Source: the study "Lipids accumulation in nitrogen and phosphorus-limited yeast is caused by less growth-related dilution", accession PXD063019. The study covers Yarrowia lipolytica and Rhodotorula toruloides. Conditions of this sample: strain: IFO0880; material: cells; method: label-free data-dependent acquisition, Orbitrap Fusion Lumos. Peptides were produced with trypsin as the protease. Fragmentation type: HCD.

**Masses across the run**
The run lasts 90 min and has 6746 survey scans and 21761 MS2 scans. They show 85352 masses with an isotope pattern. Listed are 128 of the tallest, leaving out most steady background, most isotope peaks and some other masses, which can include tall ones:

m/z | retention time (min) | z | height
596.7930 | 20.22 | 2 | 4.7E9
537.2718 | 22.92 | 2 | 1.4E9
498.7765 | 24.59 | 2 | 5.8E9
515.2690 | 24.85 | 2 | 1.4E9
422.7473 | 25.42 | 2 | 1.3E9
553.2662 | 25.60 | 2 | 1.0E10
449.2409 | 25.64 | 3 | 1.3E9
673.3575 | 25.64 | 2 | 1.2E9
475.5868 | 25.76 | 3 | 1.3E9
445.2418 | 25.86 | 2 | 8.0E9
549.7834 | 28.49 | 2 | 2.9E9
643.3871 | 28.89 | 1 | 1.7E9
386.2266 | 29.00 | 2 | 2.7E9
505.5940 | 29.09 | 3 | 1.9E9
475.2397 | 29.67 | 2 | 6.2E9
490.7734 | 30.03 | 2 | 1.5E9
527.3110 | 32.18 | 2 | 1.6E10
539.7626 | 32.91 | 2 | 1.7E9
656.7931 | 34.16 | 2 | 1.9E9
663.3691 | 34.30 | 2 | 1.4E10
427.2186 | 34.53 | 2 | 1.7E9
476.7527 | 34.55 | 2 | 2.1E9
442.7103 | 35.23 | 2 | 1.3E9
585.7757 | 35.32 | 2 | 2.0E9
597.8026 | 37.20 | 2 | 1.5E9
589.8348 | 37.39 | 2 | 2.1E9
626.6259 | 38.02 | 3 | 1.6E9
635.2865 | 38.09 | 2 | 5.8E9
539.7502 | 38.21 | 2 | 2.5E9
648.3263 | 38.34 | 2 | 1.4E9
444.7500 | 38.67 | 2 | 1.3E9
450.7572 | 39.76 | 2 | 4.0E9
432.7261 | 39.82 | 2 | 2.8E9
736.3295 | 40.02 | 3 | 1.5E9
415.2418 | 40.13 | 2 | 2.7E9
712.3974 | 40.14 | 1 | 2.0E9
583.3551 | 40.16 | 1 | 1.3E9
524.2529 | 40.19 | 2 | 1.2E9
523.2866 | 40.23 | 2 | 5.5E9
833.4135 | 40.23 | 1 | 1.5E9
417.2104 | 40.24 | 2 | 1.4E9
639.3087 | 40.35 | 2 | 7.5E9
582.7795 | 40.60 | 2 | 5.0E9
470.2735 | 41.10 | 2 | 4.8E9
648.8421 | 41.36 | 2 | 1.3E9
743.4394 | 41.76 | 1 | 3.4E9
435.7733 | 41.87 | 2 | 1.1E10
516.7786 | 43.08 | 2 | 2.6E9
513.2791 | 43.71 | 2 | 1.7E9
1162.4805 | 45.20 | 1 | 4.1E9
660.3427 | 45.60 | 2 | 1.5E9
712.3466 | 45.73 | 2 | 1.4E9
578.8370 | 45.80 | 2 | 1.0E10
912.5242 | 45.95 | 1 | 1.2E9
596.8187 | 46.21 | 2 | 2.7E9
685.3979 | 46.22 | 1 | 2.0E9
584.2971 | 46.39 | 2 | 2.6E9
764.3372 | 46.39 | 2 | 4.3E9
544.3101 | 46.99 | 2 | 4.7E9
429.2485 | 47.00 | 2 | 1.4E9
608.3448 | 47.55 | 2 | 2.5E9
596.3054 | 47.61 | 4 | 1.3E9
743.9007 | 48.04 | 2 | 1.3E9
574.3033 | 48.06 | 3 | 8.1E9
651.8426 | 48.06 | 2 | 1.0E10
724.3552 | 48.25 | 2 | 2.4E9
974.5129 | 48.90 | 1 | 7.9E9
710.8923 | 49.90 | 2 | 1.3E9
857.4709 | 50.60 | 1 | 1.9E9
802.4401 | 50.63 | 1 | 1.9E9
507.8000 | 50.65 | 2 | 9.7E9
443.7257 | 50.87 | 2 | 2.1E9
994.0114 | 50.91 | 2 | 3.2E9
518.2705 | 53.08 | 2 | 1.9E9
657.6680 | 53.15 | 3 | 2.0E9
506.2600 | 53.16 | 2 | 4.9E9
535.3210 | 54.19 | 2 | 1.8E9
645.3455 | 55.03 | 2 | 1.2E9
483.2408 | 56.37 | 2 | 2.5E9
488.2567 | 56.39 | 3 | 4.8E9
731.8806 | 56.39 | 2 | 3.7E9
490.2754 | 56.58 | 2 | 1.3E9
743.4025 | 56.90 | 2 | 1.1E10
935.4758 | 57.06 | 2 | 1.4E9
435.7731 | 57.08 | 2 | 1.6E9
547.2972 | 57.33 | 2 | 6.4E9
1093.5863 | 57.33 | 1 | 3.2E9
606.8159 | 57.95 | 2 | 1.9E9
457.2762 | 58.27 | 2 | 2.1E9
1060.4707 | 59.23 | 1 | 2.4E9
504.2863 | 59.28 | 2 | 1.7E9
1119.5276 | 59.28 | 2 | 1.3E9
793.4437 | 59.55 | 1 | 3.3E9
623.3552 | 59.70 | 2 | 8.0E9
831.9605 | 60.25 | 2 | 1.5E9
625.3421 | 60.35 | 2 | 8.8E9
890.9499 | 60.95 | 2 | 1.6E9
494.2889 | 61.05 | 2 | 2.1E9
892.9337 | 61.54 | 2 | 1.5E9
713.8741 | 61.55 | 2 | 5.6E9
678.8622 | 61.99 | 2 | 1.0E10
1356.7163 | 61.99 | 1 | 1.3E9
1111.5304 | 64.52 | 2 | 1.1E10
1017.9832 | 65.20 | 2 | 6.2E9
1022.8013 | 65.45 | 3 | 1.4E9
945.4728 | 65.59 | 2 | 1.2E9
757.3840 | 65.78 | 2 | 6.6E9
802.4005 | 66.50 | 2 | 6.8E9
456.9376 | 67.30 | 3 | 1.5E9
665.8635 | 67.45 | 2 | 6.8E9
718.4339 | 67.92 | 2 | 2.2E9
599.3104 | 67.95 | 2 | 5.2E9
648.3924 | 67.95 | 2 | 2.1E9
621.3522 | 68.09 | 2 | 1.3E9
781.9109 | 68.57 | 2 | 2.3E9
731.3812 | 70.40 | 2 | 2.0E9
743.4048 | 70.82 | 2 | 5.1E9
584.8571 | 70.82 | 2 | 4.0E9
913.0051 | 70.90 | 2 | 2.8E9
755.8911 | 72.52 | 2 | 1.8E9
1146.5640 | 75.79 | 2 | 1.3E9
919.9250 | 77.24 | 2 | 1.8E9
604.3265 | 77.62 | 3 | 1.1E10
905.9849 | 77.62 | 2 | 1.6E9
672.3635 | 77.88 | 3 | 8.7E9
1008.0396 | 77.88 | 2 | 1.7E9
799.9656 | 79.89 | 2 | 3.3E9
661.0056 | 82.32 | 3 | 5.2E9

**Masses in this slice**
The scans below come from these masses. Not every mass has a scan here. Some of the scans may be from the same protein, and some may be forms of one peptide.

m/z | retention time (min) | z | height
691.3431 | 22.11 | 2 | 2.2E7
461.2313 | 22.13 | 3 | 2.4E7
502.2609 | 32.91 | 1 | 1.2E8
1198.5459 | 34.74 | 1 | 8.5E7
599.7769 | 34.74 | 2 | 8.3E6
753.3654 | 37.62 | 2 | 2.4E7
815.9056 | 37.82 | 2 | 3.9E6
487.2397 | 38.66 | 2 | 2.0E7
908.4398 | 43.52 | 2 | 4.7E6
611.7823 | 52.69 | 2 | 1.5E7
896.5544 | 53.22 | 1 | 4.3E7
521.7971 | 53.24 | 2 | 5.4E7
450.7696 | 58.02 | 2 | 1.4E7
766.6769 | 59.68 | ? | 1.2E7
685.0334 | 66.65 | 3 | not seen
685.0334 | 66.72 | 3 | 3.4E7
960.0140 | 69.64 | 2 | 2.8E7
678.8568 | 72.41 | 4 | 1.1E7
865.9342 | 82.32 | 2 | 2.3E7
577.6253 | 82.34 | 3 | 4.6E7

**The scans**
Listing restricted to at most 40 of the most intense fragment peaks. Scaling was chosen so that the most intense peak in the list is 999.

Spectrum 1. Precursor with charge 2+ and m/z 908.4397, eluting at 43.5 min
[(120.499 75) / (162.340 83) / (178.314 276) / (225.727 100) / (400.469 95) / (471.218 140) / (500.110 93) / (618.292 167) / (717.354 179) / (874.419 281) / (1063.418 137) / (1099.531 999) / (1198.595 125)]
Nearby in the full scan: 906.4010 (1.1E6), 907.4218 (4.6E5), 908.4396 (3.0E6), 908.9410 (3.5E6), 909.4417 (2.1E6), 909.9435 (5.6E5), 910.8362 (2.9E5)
Sequence: SPTGQFVPQPATQ[+0.9840]EEAK
How sure: 0.80
Other candidates: another sequence or form (0.20)
Peak annotations: 471.218: b5; 618.292: b6; 717.354: b7; 874.419: y8; 1099.531: y10; 1198.595: y11

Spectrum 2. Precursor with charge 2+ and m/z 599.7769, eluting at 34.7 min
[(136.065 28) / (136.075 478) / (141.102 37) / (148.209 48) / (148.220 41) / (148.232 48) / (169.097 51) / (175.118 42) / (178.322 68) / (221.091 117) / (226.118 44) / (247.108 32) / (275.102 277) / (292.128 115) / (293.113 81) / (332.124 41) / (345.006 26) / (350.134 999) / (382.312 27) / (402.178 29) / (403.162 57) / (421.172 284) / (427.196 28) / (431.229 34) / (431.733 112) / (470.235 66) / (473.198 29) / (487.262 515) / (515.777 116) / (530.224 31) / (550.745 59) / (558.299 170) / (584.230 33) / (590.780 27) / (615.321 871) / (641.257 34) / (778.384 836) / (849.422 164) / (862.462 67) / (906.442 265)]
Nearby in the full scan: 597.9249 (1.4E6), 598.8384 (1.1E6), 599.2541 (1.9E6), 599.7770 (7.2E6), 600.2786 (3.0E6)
Sequence: [+42.0106]-SYGAYGAPQSR
How sure: 0.99
Peak annotations: 136.075: Imm-Y; 141.102: int. AP-CO; 169.097: int. AP; 175.118: y1; 221.091: int. YG; 226.118: int. PQ; 275.102: b2-H2O; 292.128: int. YGA; 293.113: b2; 332.124: b3-H2O; 350.134: b3; 403.162: b4-H2O; 421.172: b4; 470.235: y4-NH3; 487.262: y4; 558.299: y5; 584.230: b5; 615.321: y6; 641.257: b6; 778.384: y7; 849.422: y8; 906.442: y9

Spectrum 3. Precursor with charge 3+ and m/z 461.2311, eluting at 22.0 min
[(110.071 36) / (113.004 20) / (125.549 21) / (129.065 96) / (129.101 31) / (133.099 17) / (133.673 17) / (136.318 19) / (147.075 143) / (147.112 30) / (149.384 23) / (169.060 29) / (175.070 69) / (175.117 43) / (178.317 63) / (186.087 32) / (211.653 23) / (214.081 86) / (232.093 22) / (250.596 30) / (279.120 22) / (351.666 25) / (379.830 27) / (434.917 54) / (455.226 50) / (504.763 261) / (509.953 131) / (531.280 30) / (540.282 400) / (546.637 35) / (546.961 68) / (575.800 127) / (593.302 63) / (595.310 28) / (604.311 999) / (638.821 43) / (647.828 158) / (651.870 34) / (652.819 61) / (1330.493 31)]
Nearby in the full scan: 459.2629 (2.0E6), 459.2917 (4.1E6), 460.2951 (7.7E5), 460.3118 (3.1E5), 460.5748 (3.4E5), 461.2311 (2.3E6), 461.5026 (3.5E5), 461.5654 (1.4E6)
Sequence: SSGAASATRPSFSR
How sure: 0.99
Peak annotations: 129.065: int. GA; 147.075: a2; 175.070: b2; 175.117: y1; 214.081: b3-H2O; 232.093: b3; 455.226: p-H2O^3+; 504.763: y9^2+; 531.280: y10-H2O^2+; 540.282: y10^2+; 575.800: y11^2+; 593.302: y5; 595.310: y12-H2O^2+; 604.311: y12^2+; 638.821: y13-H2O^2+; 647.828: y13^2+

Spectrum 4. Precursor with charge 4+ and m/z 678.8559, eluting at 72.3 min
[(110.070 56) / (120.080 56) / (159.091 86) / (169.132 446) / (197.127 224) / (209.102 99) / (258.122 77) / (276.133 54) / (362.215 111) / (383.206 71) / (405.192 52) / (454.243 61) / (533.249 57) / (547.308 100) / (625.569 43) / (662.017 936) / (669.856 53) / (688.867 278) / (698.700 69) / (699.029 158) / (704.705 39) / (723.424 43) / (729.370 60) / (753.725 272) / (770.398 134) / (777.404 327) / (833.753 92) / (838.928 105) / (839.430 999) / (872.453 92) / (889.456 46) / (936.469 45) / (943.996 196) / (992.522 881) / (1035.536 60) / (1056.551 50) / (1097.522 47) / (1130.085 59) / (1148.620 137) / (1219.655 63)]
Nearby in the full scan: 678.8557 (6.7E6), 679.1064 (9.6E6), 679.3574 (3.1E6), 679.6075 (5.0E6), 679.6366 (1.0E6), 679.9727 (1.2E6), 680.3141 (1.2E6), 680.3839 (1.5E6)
Sequence: PVWAFQPPIHYPADQIEPPRTPR
How sure: 0.99
Peak annotations: 110.070: Imm-H; 120.080: Imm-F; 159.091: Imm-W; 169.132: a2; 197.127: b2; 258.122: int. WA; 276.133: int. FQ; 362.215: y6^2+; 383.206: b3; 405.192: int. WAF; 454.243: b4; 533.249: int. WAFQ; 547.308: y9^2+; 662.017: y17^3+; 688.867: y12^2+; 704.705: y18^3+; 723.424: y6; 729.370: b6; 753.725: y19^3+; 770.398: y13^2+; 777.404: y20^3+; 838.928: y14^2+; 839.430: y21^3+; 872.453: y22^3+; 943.996: y16^2+; 992.522: y17^2+; 1056.551: y18^2+; 1130.085: y19^2+

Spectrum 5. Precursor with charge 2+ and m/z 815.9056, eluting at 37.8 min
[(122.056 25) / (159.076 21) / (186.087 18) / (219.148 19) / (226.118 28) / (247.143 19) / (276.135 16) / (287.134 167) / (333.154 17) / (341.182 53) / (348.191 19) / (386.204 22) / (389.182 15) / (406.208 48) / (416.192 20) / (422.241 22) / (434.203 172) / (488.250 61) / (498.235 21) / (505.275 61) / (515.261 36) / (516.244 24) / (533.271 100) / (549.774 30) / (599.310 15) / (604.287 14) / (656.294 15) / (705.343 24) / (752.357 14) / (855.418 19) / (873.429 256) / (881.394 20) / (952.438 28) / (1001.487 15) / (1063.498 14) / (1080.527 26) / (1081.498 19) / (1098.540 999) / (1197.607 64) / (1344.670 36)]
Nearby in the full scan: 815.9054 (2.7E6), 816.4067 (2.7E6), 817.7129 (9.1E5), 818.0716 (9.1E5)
Sequence: TGQFVPQPATQEEAK
How sure: 0.99
Peak annotations: 159.076: b2; 186.087: int. GQ; 219.148: int. FV-CO; 226.118: int. PQ; 247.143: int. FV; 276.135: int. QF; 287.134: b3; 333.154: int. GQF; 406.208: a4; 416.192: b4-H2O; 422.241: int. VPQP; 434.203: b4; 505.275: a5; 515.261: b5-H2O; 516.244: b5-NH3; 533.271: b5; 549.774: y10^2+; 599.310: y11^2+; 604.287: y5; 705.343: y6; 855.418: y8-H2O; 873.429: y8; 1001.487: y9; 1080.527: y10-H2O; 1098.540: y10; 1197.607: y11; 1344.670: y12

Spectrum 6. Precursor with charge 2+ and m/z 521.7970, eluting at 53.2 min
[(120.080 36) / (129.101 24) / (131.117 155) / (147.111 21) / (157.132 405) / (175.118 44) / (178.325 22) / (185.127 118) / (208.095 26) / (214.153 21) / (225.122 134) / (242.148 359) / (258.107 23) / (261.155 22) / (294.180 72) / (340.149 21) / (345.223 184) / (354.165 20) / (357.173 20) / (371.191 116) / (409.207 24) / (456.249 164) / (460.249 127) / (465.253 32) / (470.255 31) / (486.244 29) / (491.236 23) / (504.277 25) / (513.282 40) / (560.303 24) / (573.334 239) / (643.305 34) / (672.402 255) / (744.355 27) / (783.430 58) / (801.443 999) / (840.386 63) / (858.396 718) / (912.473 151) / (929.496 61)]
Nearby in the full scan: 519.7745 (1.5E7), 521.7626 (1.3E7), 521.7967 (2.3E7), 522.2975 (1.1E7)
Sequence: LQEVLDGLR
How sure: 0.99
Peak annotations: 175.118: y1; 214.153: a2; 225.122: b2-NH3; 242.148: b2; 258.107: int. QE; 345.223: y3; 354.165: b3-NH3; 357.173: int. QEV; 371.191: b3; 456.249: y8-H2O^2+; 460.249: y4; 465.253: y8^2+; 470.255: b4; 513.282: p-NH3^2+; 573.334: y5; 672.402: y6; 783.430: y7-H2O; 801.443: y7; 912.473: y8-NH3; 929.496: y8

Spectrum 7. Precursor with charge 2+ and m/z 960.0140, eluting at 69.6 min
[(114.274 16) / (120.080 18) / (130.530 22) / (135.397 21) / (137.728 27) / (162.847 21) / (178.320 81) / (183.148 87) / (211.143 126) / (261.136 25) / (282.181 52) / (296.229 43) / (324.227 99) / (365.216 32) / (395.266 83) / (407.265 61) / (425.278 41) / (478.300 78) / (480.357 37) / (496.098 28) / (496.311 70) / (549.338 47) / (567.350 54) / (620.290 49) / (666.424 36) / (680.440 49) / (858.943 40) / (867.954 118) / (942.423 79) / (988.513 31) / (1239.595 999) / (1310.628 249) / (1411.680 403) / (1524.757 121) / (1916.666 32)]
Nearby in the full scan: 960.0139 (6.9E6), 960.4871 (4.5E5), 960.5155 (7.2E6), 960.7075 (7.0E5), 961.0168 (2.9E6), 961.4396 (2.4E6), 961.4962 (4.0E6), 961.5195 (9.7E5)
Sequence: LAPIITAPSLYTSSNGSAR
How sure: 0.90
Peak annotations: 183.148: int. PI-CO; 211.143: int. PI; 282.181: b3; 324.227: int. PII; 395.266: b4; 425.278: int. PIIT; 496.311: int. PIITA; 620.290: y12^2+; 680.440: b7; 858.943: y17-H2O^2+; 867.954: y17^2+; 942.423: y9; 1239.595: y12; 1310.628: y13; 1411.680: y14; 1524.757: y15

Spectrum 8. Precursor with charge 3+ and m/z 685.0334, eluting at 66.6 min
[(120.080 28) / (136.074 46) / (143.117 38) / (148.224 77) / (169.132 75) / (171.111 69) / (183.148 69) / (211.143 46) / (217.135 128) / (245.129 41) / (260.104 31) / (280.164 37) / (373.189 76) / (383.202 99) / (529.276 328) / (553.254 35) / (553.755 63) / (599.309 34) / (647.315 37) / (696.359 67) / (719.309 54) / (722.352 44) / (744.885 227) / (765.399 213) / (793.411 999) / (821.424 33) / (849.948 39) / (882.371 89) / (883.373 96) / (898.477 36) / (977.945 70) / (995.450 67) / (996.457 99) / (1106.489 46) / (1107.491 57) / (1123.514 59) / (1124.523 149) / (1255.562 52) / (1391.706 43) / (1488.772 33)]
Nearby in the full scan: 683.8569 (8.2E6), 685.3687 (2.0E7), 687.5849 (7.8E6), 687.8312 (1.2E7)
Sequence: VASPLPPPVAMEVPQDHLR
How sure: 0.90
Peak annotations: 143.117: a2; 171.111: b2; 183.148: int. PL-CO; 211.143: int. PL; 383.202: y6^2+; 696.359: y12^2+; 744.885: y13^2+; 765.399: y6; 793.411: y14^2+; 849.948: y15^2+; 898.477: y16^2+; 1391.706: y12; 1488.772: y13

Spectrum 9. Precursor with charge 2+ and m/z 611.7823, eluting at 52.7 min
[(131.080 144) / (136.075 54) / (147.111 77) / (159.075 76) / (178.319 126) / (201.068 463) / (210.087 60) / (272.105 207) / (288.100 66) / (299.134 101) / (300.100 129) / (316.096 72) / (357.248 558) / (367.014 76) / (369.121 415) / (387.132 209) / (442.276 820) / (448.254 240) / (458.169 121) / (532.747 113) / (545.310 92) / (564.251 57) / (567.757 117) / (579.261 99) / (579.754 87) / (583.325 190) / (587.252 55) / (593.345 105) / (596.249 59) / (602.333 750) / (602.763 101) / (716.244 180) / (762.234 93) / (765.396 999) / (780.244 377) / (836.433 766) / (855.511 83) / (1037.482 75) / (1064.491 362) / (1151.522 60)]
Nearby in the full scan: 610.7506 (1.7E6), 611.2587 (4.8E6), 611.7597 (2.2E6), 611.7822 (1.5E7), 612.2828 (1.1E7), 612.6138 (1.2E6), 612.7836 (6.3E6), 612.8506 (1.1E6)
Sequence: ASC[+125.0477]AYGGMPLK
How sure: 0.99
Peak annotations: 131.080: a2; 136.075: Imm-Y; 147.111: y1; 159.075: b2; 272.105: int. C[+125.0477]A-CO; 288.100: int. SC[+125.0477]-CO; 300.100: int. C[+125.0477]A; 316.096: int. SC[+125.0477]; 357.248: y3; 369.121: b3-H2O; 387.132: b3; 458.169: b4; 532.747: y9^2+; 545.310: y5; 567.757: y10-NH3^2+; 602.333: y6; 765.396: y7; 836.433: y8; 1064.491: y9; 1151.522: y10

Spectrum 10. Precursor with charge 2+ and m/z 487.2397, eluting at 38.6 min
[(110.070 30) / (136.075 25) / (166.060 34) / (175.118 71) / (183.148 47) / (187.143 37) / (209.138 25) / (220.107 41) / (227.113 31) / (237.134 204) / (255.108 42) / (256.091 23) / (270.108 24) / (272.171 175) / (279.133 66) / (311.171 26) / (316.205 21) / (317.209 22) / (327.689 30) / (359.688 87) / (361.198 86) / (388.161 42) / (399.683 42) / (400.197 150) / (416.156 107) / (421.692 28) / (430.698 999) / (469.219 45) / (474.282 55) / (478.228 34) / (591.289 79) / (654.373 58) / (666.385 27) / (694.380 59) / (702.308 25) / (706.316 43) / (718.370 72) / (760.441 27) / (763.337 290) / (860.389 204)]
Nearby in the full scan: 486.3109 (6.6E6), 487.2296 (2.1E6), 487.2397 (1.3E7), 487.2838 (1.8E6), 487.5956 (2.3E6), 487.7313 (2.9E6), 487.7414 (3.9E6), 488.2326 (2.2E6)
Sequence: LPGDTEWR
How sure: 0.99
Peak annotations: 175.118: y1; 183.148: a2; 270.108: int. PGD; 361.198: y2; 421.692: y7-H2O^2+; 430.698: y7^2+; 591.289: y4; 706.316: y5; 763.337: y6; 860.389: y7

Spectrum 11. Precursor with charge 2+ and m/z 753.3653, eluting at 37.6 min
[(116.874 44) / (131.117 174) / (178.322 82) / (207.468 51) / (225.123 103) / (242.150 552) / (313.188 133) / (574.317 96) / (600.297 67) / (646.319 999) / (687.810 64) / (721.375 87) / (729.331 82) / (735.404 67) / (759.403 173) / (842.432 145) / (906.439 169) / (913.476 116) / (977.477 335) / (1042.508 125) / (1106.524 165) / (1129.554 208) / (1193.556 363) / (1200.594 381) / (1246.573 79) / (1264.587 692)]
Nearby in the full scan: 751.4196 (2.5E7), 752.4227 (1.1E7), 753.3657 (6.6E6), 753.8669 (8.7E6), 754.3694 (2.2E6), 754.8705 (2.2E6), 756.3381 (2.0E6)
Sequence: LQASEAM[+15.9949]LPGSTER
How sure: 0.99
Peak annotations: 225.123: b2-NH3; 242.150: b2; 313.188: b3; 600.297: b6; 646.319: y6; 721.375: p-CH4SO^2+; 729.331: b7-H2O; 759.403: y7; 906.439: y8; 913.476: y9-CH4SO; 977.477: y9; 1106.524: y10; 1129.554: y11-CH4SO; 1193.556: y11; 1200.594: y12-CH4SO; 1246.573: y12-H2O; 1264.587: y12

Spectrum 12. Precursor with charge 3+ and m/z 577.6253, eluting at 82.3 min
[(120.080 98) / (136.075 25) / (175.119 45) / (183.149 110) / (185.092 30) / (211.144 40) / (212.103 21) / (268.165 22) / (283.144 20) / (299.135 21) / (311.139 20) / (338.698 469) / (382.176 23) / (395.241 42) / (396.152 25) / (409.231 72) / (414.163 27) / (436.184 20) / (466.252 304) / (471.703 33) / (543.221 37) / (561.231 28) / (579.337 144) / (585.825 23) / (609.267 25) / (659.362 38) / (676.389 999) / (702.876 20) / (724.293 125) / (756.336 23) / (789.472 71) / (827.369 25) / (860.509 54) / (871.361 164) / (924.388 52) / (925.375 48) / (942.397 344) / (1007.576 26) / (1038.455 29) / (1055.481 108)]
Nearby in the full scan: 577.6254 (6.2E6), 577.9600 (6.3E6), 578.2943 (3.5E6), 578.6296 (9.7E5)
Sequence: DPNSFYFALPIGPHR
How sure: 0.98
Peak annotations: 120.080: Imm-F; 136.075: Imm-Y; 175.119: y1; 183.149: int. LP-CO; 185.092: a2; 211.144: int. LP; 212.103: int. PN; 268.165: int. PIG; 283.144: int. FY-CO; 299.135: a3; 311.139: int. FY; 338.698: y6^2+; 382.176: int. YFA; 395.241: y7^2+; 396.152: b4-H2O; 409.231: y3; 414.163: b4; 466.252: y4; 543.221: b5-H2O; 561.231: b5; 579.337: y5; 585.825: y10^2+; 609.267: int. PNSFY; 659.362: y11^2+; 676.389: y6; 702.876: y12^2+; 724.293: b6; 756.336: int. PNSFYF; 789.472: y7; 860.509: y8; 871.361: b7; 924.388: b8-H2O; 925.375: b8-NH3; 942.397: b8; 1007.576: y9; 1038.455: b9-NH3; 1055.481: b9

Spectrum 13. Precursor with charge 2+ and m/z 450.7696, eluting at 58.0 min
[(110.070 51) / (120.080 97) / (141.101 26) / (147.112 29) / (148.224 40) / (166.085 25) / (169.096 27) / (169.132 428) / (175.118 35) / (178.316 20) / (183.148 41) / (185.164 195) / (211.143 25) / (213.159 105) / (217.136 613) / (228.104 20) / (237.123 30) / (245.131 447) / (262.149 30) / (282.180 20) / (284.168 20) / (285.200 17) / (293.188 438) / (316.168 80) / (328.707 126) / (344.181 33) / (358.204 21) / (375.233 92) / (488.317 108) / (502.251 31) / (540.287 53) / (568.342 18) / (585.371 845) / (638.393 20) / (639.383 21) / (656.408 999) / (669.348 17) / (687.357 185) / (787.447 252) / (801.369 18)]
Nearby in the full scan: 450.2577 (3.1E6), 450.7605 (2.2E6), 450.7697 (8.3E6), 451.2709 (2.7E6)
Sequence: none found

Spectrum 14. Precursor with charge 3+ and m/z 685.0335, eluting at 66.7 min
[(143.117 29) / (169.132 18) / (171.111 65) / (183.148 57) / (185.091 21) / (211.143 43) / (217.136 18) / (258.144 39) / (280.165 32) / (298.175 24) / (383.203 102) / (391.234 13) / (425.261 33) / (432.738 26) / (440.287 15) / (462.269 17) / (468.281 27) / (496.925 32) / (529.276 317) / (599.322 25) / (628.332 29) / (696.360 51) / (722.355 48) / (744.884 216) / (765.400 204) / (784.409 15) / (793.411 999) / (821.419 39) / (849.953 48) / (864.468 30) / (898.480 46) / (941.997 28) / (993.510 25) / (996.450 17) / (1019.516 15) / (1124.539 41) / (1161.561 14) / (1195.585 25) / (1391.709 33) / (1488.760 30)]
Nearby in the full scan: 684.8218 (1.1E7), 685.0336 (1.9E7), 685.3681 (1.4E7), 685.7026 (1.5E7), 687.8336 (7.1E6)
The same precursor as scan 8 and at about the same time. Recurring here: scan 8's y6^2+, y12, y12^2+, y13, y13^2+, y14^2+, y15^2+ and y16^2+.
Sequence: VASPLPPPVAMEVPQDHLR
How sure: 0.99
Peak annotations: 143.117: a2; 171.111: b2; 183.148: int. PL-CO; 185.091: int. SP; 211.143: int. PL; 258.144: b3; 280.165: int. SPL-H2O; 298.175: int. SPL; 383.203: y6^2+; 391.234: int. PPPV; 425.261: y3; 432.738: y7^2+; 440.287: a5; 462.269: int. PPPVA; 468.281: b5; 599.322: y16^3+; 628.332: y17^3+; 696.360: y12^2+; 744.884: y13^2+; 765.400: y6; 784.409: y14-H2O^2+; 793.411: y14^2+; 849.953: y15^2+; 864.468: y7; 898.480: y16^2+; 941.997: y17^2+; 993.510: y8; 1195.585: y10; 1391.709: y12; 1488.760: y13

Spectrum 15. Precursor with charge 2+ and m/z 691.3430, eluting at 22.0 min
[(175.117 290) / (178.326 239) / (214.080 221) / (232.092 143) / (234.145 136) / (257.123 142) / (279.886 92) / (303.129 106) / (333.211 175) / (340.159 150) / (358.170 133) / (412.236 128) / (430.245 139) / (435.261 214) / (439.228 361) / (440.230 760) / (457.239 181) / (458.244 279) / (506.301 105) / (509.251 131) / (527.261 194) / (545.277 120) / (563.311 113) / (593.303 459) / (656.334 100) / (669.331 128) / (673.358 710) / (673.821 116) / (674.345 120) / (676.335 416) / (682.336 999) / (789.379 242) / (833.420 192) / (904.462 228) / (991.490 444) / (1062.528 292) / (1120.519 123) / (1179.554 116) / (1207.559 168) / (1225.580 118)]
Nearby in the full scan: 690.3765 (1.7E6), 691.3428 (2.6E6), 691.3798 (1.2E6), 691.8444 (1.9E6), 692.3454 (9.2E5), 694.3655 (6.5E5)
Same neutral mass as scan 3, at another charge and at about the same time. The peaks in common include scan 3's b3, y1 and y5.
Sequence: SSGAASATRPSFSR
How sure: 0.90
Peak annotations: 175.117: y1; 214.080: b3-H2O; 232.092: b3; 303.129: b4; 593.303: y5; 682.336: p-H2O^2+; 789.379: b9; 833.420: y7-NH3; 904.462: y8-NH3; 991.490: y9-NH3; 1062.528: y10-NH3; 1120.519: b12; 1207.559: b13

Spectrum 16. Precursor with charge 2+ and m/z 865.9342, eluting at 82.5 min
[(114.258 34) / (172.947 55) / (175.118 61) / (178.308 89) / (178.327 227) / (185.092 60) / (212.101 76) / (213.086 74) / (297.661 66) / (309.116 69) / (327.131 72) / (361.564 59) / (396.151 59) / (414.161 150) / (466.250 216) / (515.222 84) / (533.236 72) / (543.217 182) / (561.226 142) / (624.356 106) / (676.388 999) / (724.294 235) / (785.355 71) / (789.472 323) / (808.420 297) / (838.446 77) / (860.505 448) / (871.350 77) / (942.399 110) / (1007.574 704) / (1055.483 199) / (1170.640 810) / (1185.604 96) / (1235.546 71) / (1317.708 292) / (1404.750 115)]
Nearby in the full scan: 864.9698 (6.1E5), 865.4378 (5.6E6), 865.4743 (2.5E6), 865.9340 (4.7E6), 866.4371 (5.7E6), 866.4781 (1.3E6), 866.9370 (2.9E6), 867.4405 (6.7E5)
Same neutral mass as scan 12, in a different charge state and at about the same time. Shared peaks include that scan's b8, b9, y1, y4, y6, y7, y8 and y9.
Sequence: DPNSFYFALPIGPHR
How sure: 0.99
Peak annotations: 175.118: y1; 185.092: a2; 212.101: int. PN; 213.086: b2; 309.116: b3-H2O; 327.131: b3; 396.151: b4-H2O; 414.161: b4; 466.250: y4; 533.236: a5; 543.217: b5-H2O; 561.226: b5; 676.388: y6; 724.294: b6; 789.472: y7; 808.420: y14^2+; 860.505: y8; 871.350: b7; 942.399: b8; 1007.574: y9; 1055.483: b9; 1170.640: y10; 1317.708: y11; 1404.750: y12

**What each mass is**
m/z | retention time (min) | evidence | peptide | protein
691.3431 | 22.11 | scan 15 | SSGAASATRPSFSR | BY PROTMAP: gi|472584522|gb|EMS22108.1| thiamin pyrophosphokinase-related protein [Rhodosporidium toruloides NP11] gi|647399371|emb|CDR43997.1| RHTO0S08e09120g1_1 [Rhodosporidium toruloides] (A0A0K3CBT5)
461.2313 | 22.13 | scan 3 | SSGAASATRPSFSR | BY PROTMAP: gi|472584522|gb|EMS22108.1| thiamin pyrophosphokinase-related protein [Rhodosporidium toruloides NP11] gi|647399371|emb|CDR43997.1| RHTO0S08e09120g1_1 [Rhodosporidium toruloides] (A0A0K3CBT5)
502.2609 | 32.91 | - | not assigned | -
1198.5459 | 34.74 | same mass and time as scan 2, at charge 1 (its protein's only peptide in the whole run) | [+42.0106]-SYGAYGAPQSR | RRM domain-containing protein (A0A2T0A4X6) (rests on one peptide)
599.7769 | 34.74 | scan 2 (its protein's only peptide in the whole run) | [+42.0106]-SYGAYGAPQSR | RRM domain-containing protein (A0A2T0A4X6) (rests on one peptide)
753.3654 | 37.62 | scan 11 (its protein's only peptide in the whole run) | LQASEAM[+15.9949]LPGSTER | BY PROTMAP: gi|472588468|gb|EMS25940.1| poly(RC)-binding protein 2/3/4 [Rhodosporidium toruloides NP11] gi|647396260|emb|CDR38284.1| RHTO0S03e07580g1_1 [Rhodosporidium toruloides] (A0A0K3C869) (rests on one peptide)
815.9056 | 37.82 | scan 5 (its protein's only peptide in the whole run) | TGQFVPQPATQEEAK | NADH dehydrogenase [ubiquinone] 1 beta subcomplex subunit 7 (A0A0K3CDA9) (rests on one peptide)
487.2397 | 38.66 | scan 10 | LPGDTEWR | BY PROTMAP: gi|472588504|gb|EMS25976.1| CCR4-NOT transcriptional complex subunit CAF120 [Rhodosporidium toruloides NP11] gi|647396296|emb|CDR38336.1| RHTO0S03e08394g1_1 [Rhodosporidium toruloides] (A0A0K3C835)
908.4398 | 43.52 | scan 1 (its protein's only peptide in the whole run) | SPTGQFVPQPATQ[+0.9840]EEAK (uncertain) | NADH dehydrogenase [ubiquinone] 1 beta subcomplex subunit 7 (A0A0K3CDA9), if the peptide is right (rests on one peptide)
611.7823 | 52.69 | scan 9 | ASC[+125.0477]AYGGMPLK | BY PROTMAP: gi|342319919|gb|EGU11864.1| Pre-mRNA-processing ATP-dependent RNA helicase PRP5 [Rhodotorula glutinis ATCC 204091] (A0A0K3CDE0)
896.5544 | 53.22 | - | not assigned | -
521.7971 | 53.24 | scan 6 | LQEVLDGLR | BY PROTMAP: gi|472584522|gb|EMS22108.1| thiamin pyrophosphokinase-related protein [Rhodosporidium toruloides NP11] gi|647399371|emb|CDR43997.1| RHTO0S08e09120g1_1 [Rhodosporidium toruloides] (A0A0K3CBT5)
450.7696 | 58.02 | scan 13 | not assigned | -
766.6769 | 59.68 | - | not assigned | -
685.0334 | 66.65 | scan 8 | VASPLPPPVAMEVPQDHLR | BY PROTMAP: gi|472588504|gb|EMS25976.1| CCR4-NOT transcriptional complex subunit CAF120 [Rhodosporidium toruloides NP11] gi|647396296|emb|CDR38336.1| RHTO0S03e08394g1_1 [Rhodosporidium toruloides] (A0A0K3C835)
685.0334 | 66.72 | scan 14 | VASPLPPPVAMEVPQDHLR | BY PROTMAP: gi|472588504|gb|EMS25976.1| CCR4-NOT transcriptional complex subunit CAF120 [Rhodosporidium toruloides NP11] gi|647396296|emb|CDR38336.1| RHTO0S03e08394g1_1 [Rhodosporidium toruloides] (A0A0K3C835)
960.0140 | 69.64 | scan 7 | LAPIITAPSLYTSSNGSAR | BY PROTMAP: gi|472588504|gb|EMS25976.1| CCR4-NOT transcriptional complex subunit CAF120 [Rhodosporidium toruloides NP11] gi|647396296|emb|CDR38336.1| RHTO0S03e08394g1_1 [Rhodosporidium toruloides] (A0A0K3C835)
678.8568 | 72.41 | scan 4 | PVWAFQPPIHYPADQIEPPRTPR | BY PROTMAP: gi|472584522|gb|EMS22108.1| thiamin pyrophosphokinase-related protein [Rhodosporidium toruloides NP11] gi|647399371|emb|CDR43997.1| RHTO0S08e09120g1_1 [Rhodosporidium toruloides] (A0A0K3CBT5)
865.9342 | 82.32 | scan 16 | DPNSFYFALPIGPHR | BY PROTMAP: gi|472588504|gb|EMS25976.1| CCR4-NOT transcriptional complex subunit CAF120 [Rhodosporidium toruloides NP11] gi|647396296|emb|CDR38336.1| RHTO0S03e08394g1_1 [Rhodosporidium toruloides] (A0A0K3C835)
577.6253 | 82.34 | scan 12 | DPNSFYFALPIGPHR | BY PROTMAP: gi|472588504|gb|EMS25976.1| CCR4-NOT transcriptional complex subunit CAF120 [Rhodosporidium toruloides NP11] gi|647396296|emb|CDR38336.1| RHTO0S03e08394g1_1 [Rhodosporidium toruloides] (A0A0K3C835)

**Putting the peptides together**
- Scans 3, 4, 6 and 15: 3 peptides of BY PROTMAP: gi|472584522|gb|EMS22108.1| thiamin pyrophosphokinase-related protein [Rhodosporidium toruloides NP11] gi|647399371|emb|CDR43997.1| RHTO0S08e09120g1_1 [Rhodosporidium toruloides] (FGENESH: predicted gene_5.620, A0A0K3CBT5). These scans cover residues 139-152, 211-233 and 265-273 of its 569 residues.
- Scans 7, 8, 10, 12, 14 and 16: 4 peptides of BY PROTMAP: gi|472588504|gb|EMS25976.1| CCR4-NOT transcriptional complex subunit CAF120 [Rhodosporidium toruloides NP11] gi|647396296|emb|CDR38336.1| RHTO0S03e08394g1_1 [Rhodosporidium toruloides] (FGENESH: predicted gene_1.521, A0A0K3C835). These scans cover residues 341-348, 520-534, 782-800 and 1223-1241 of its 1606 residues.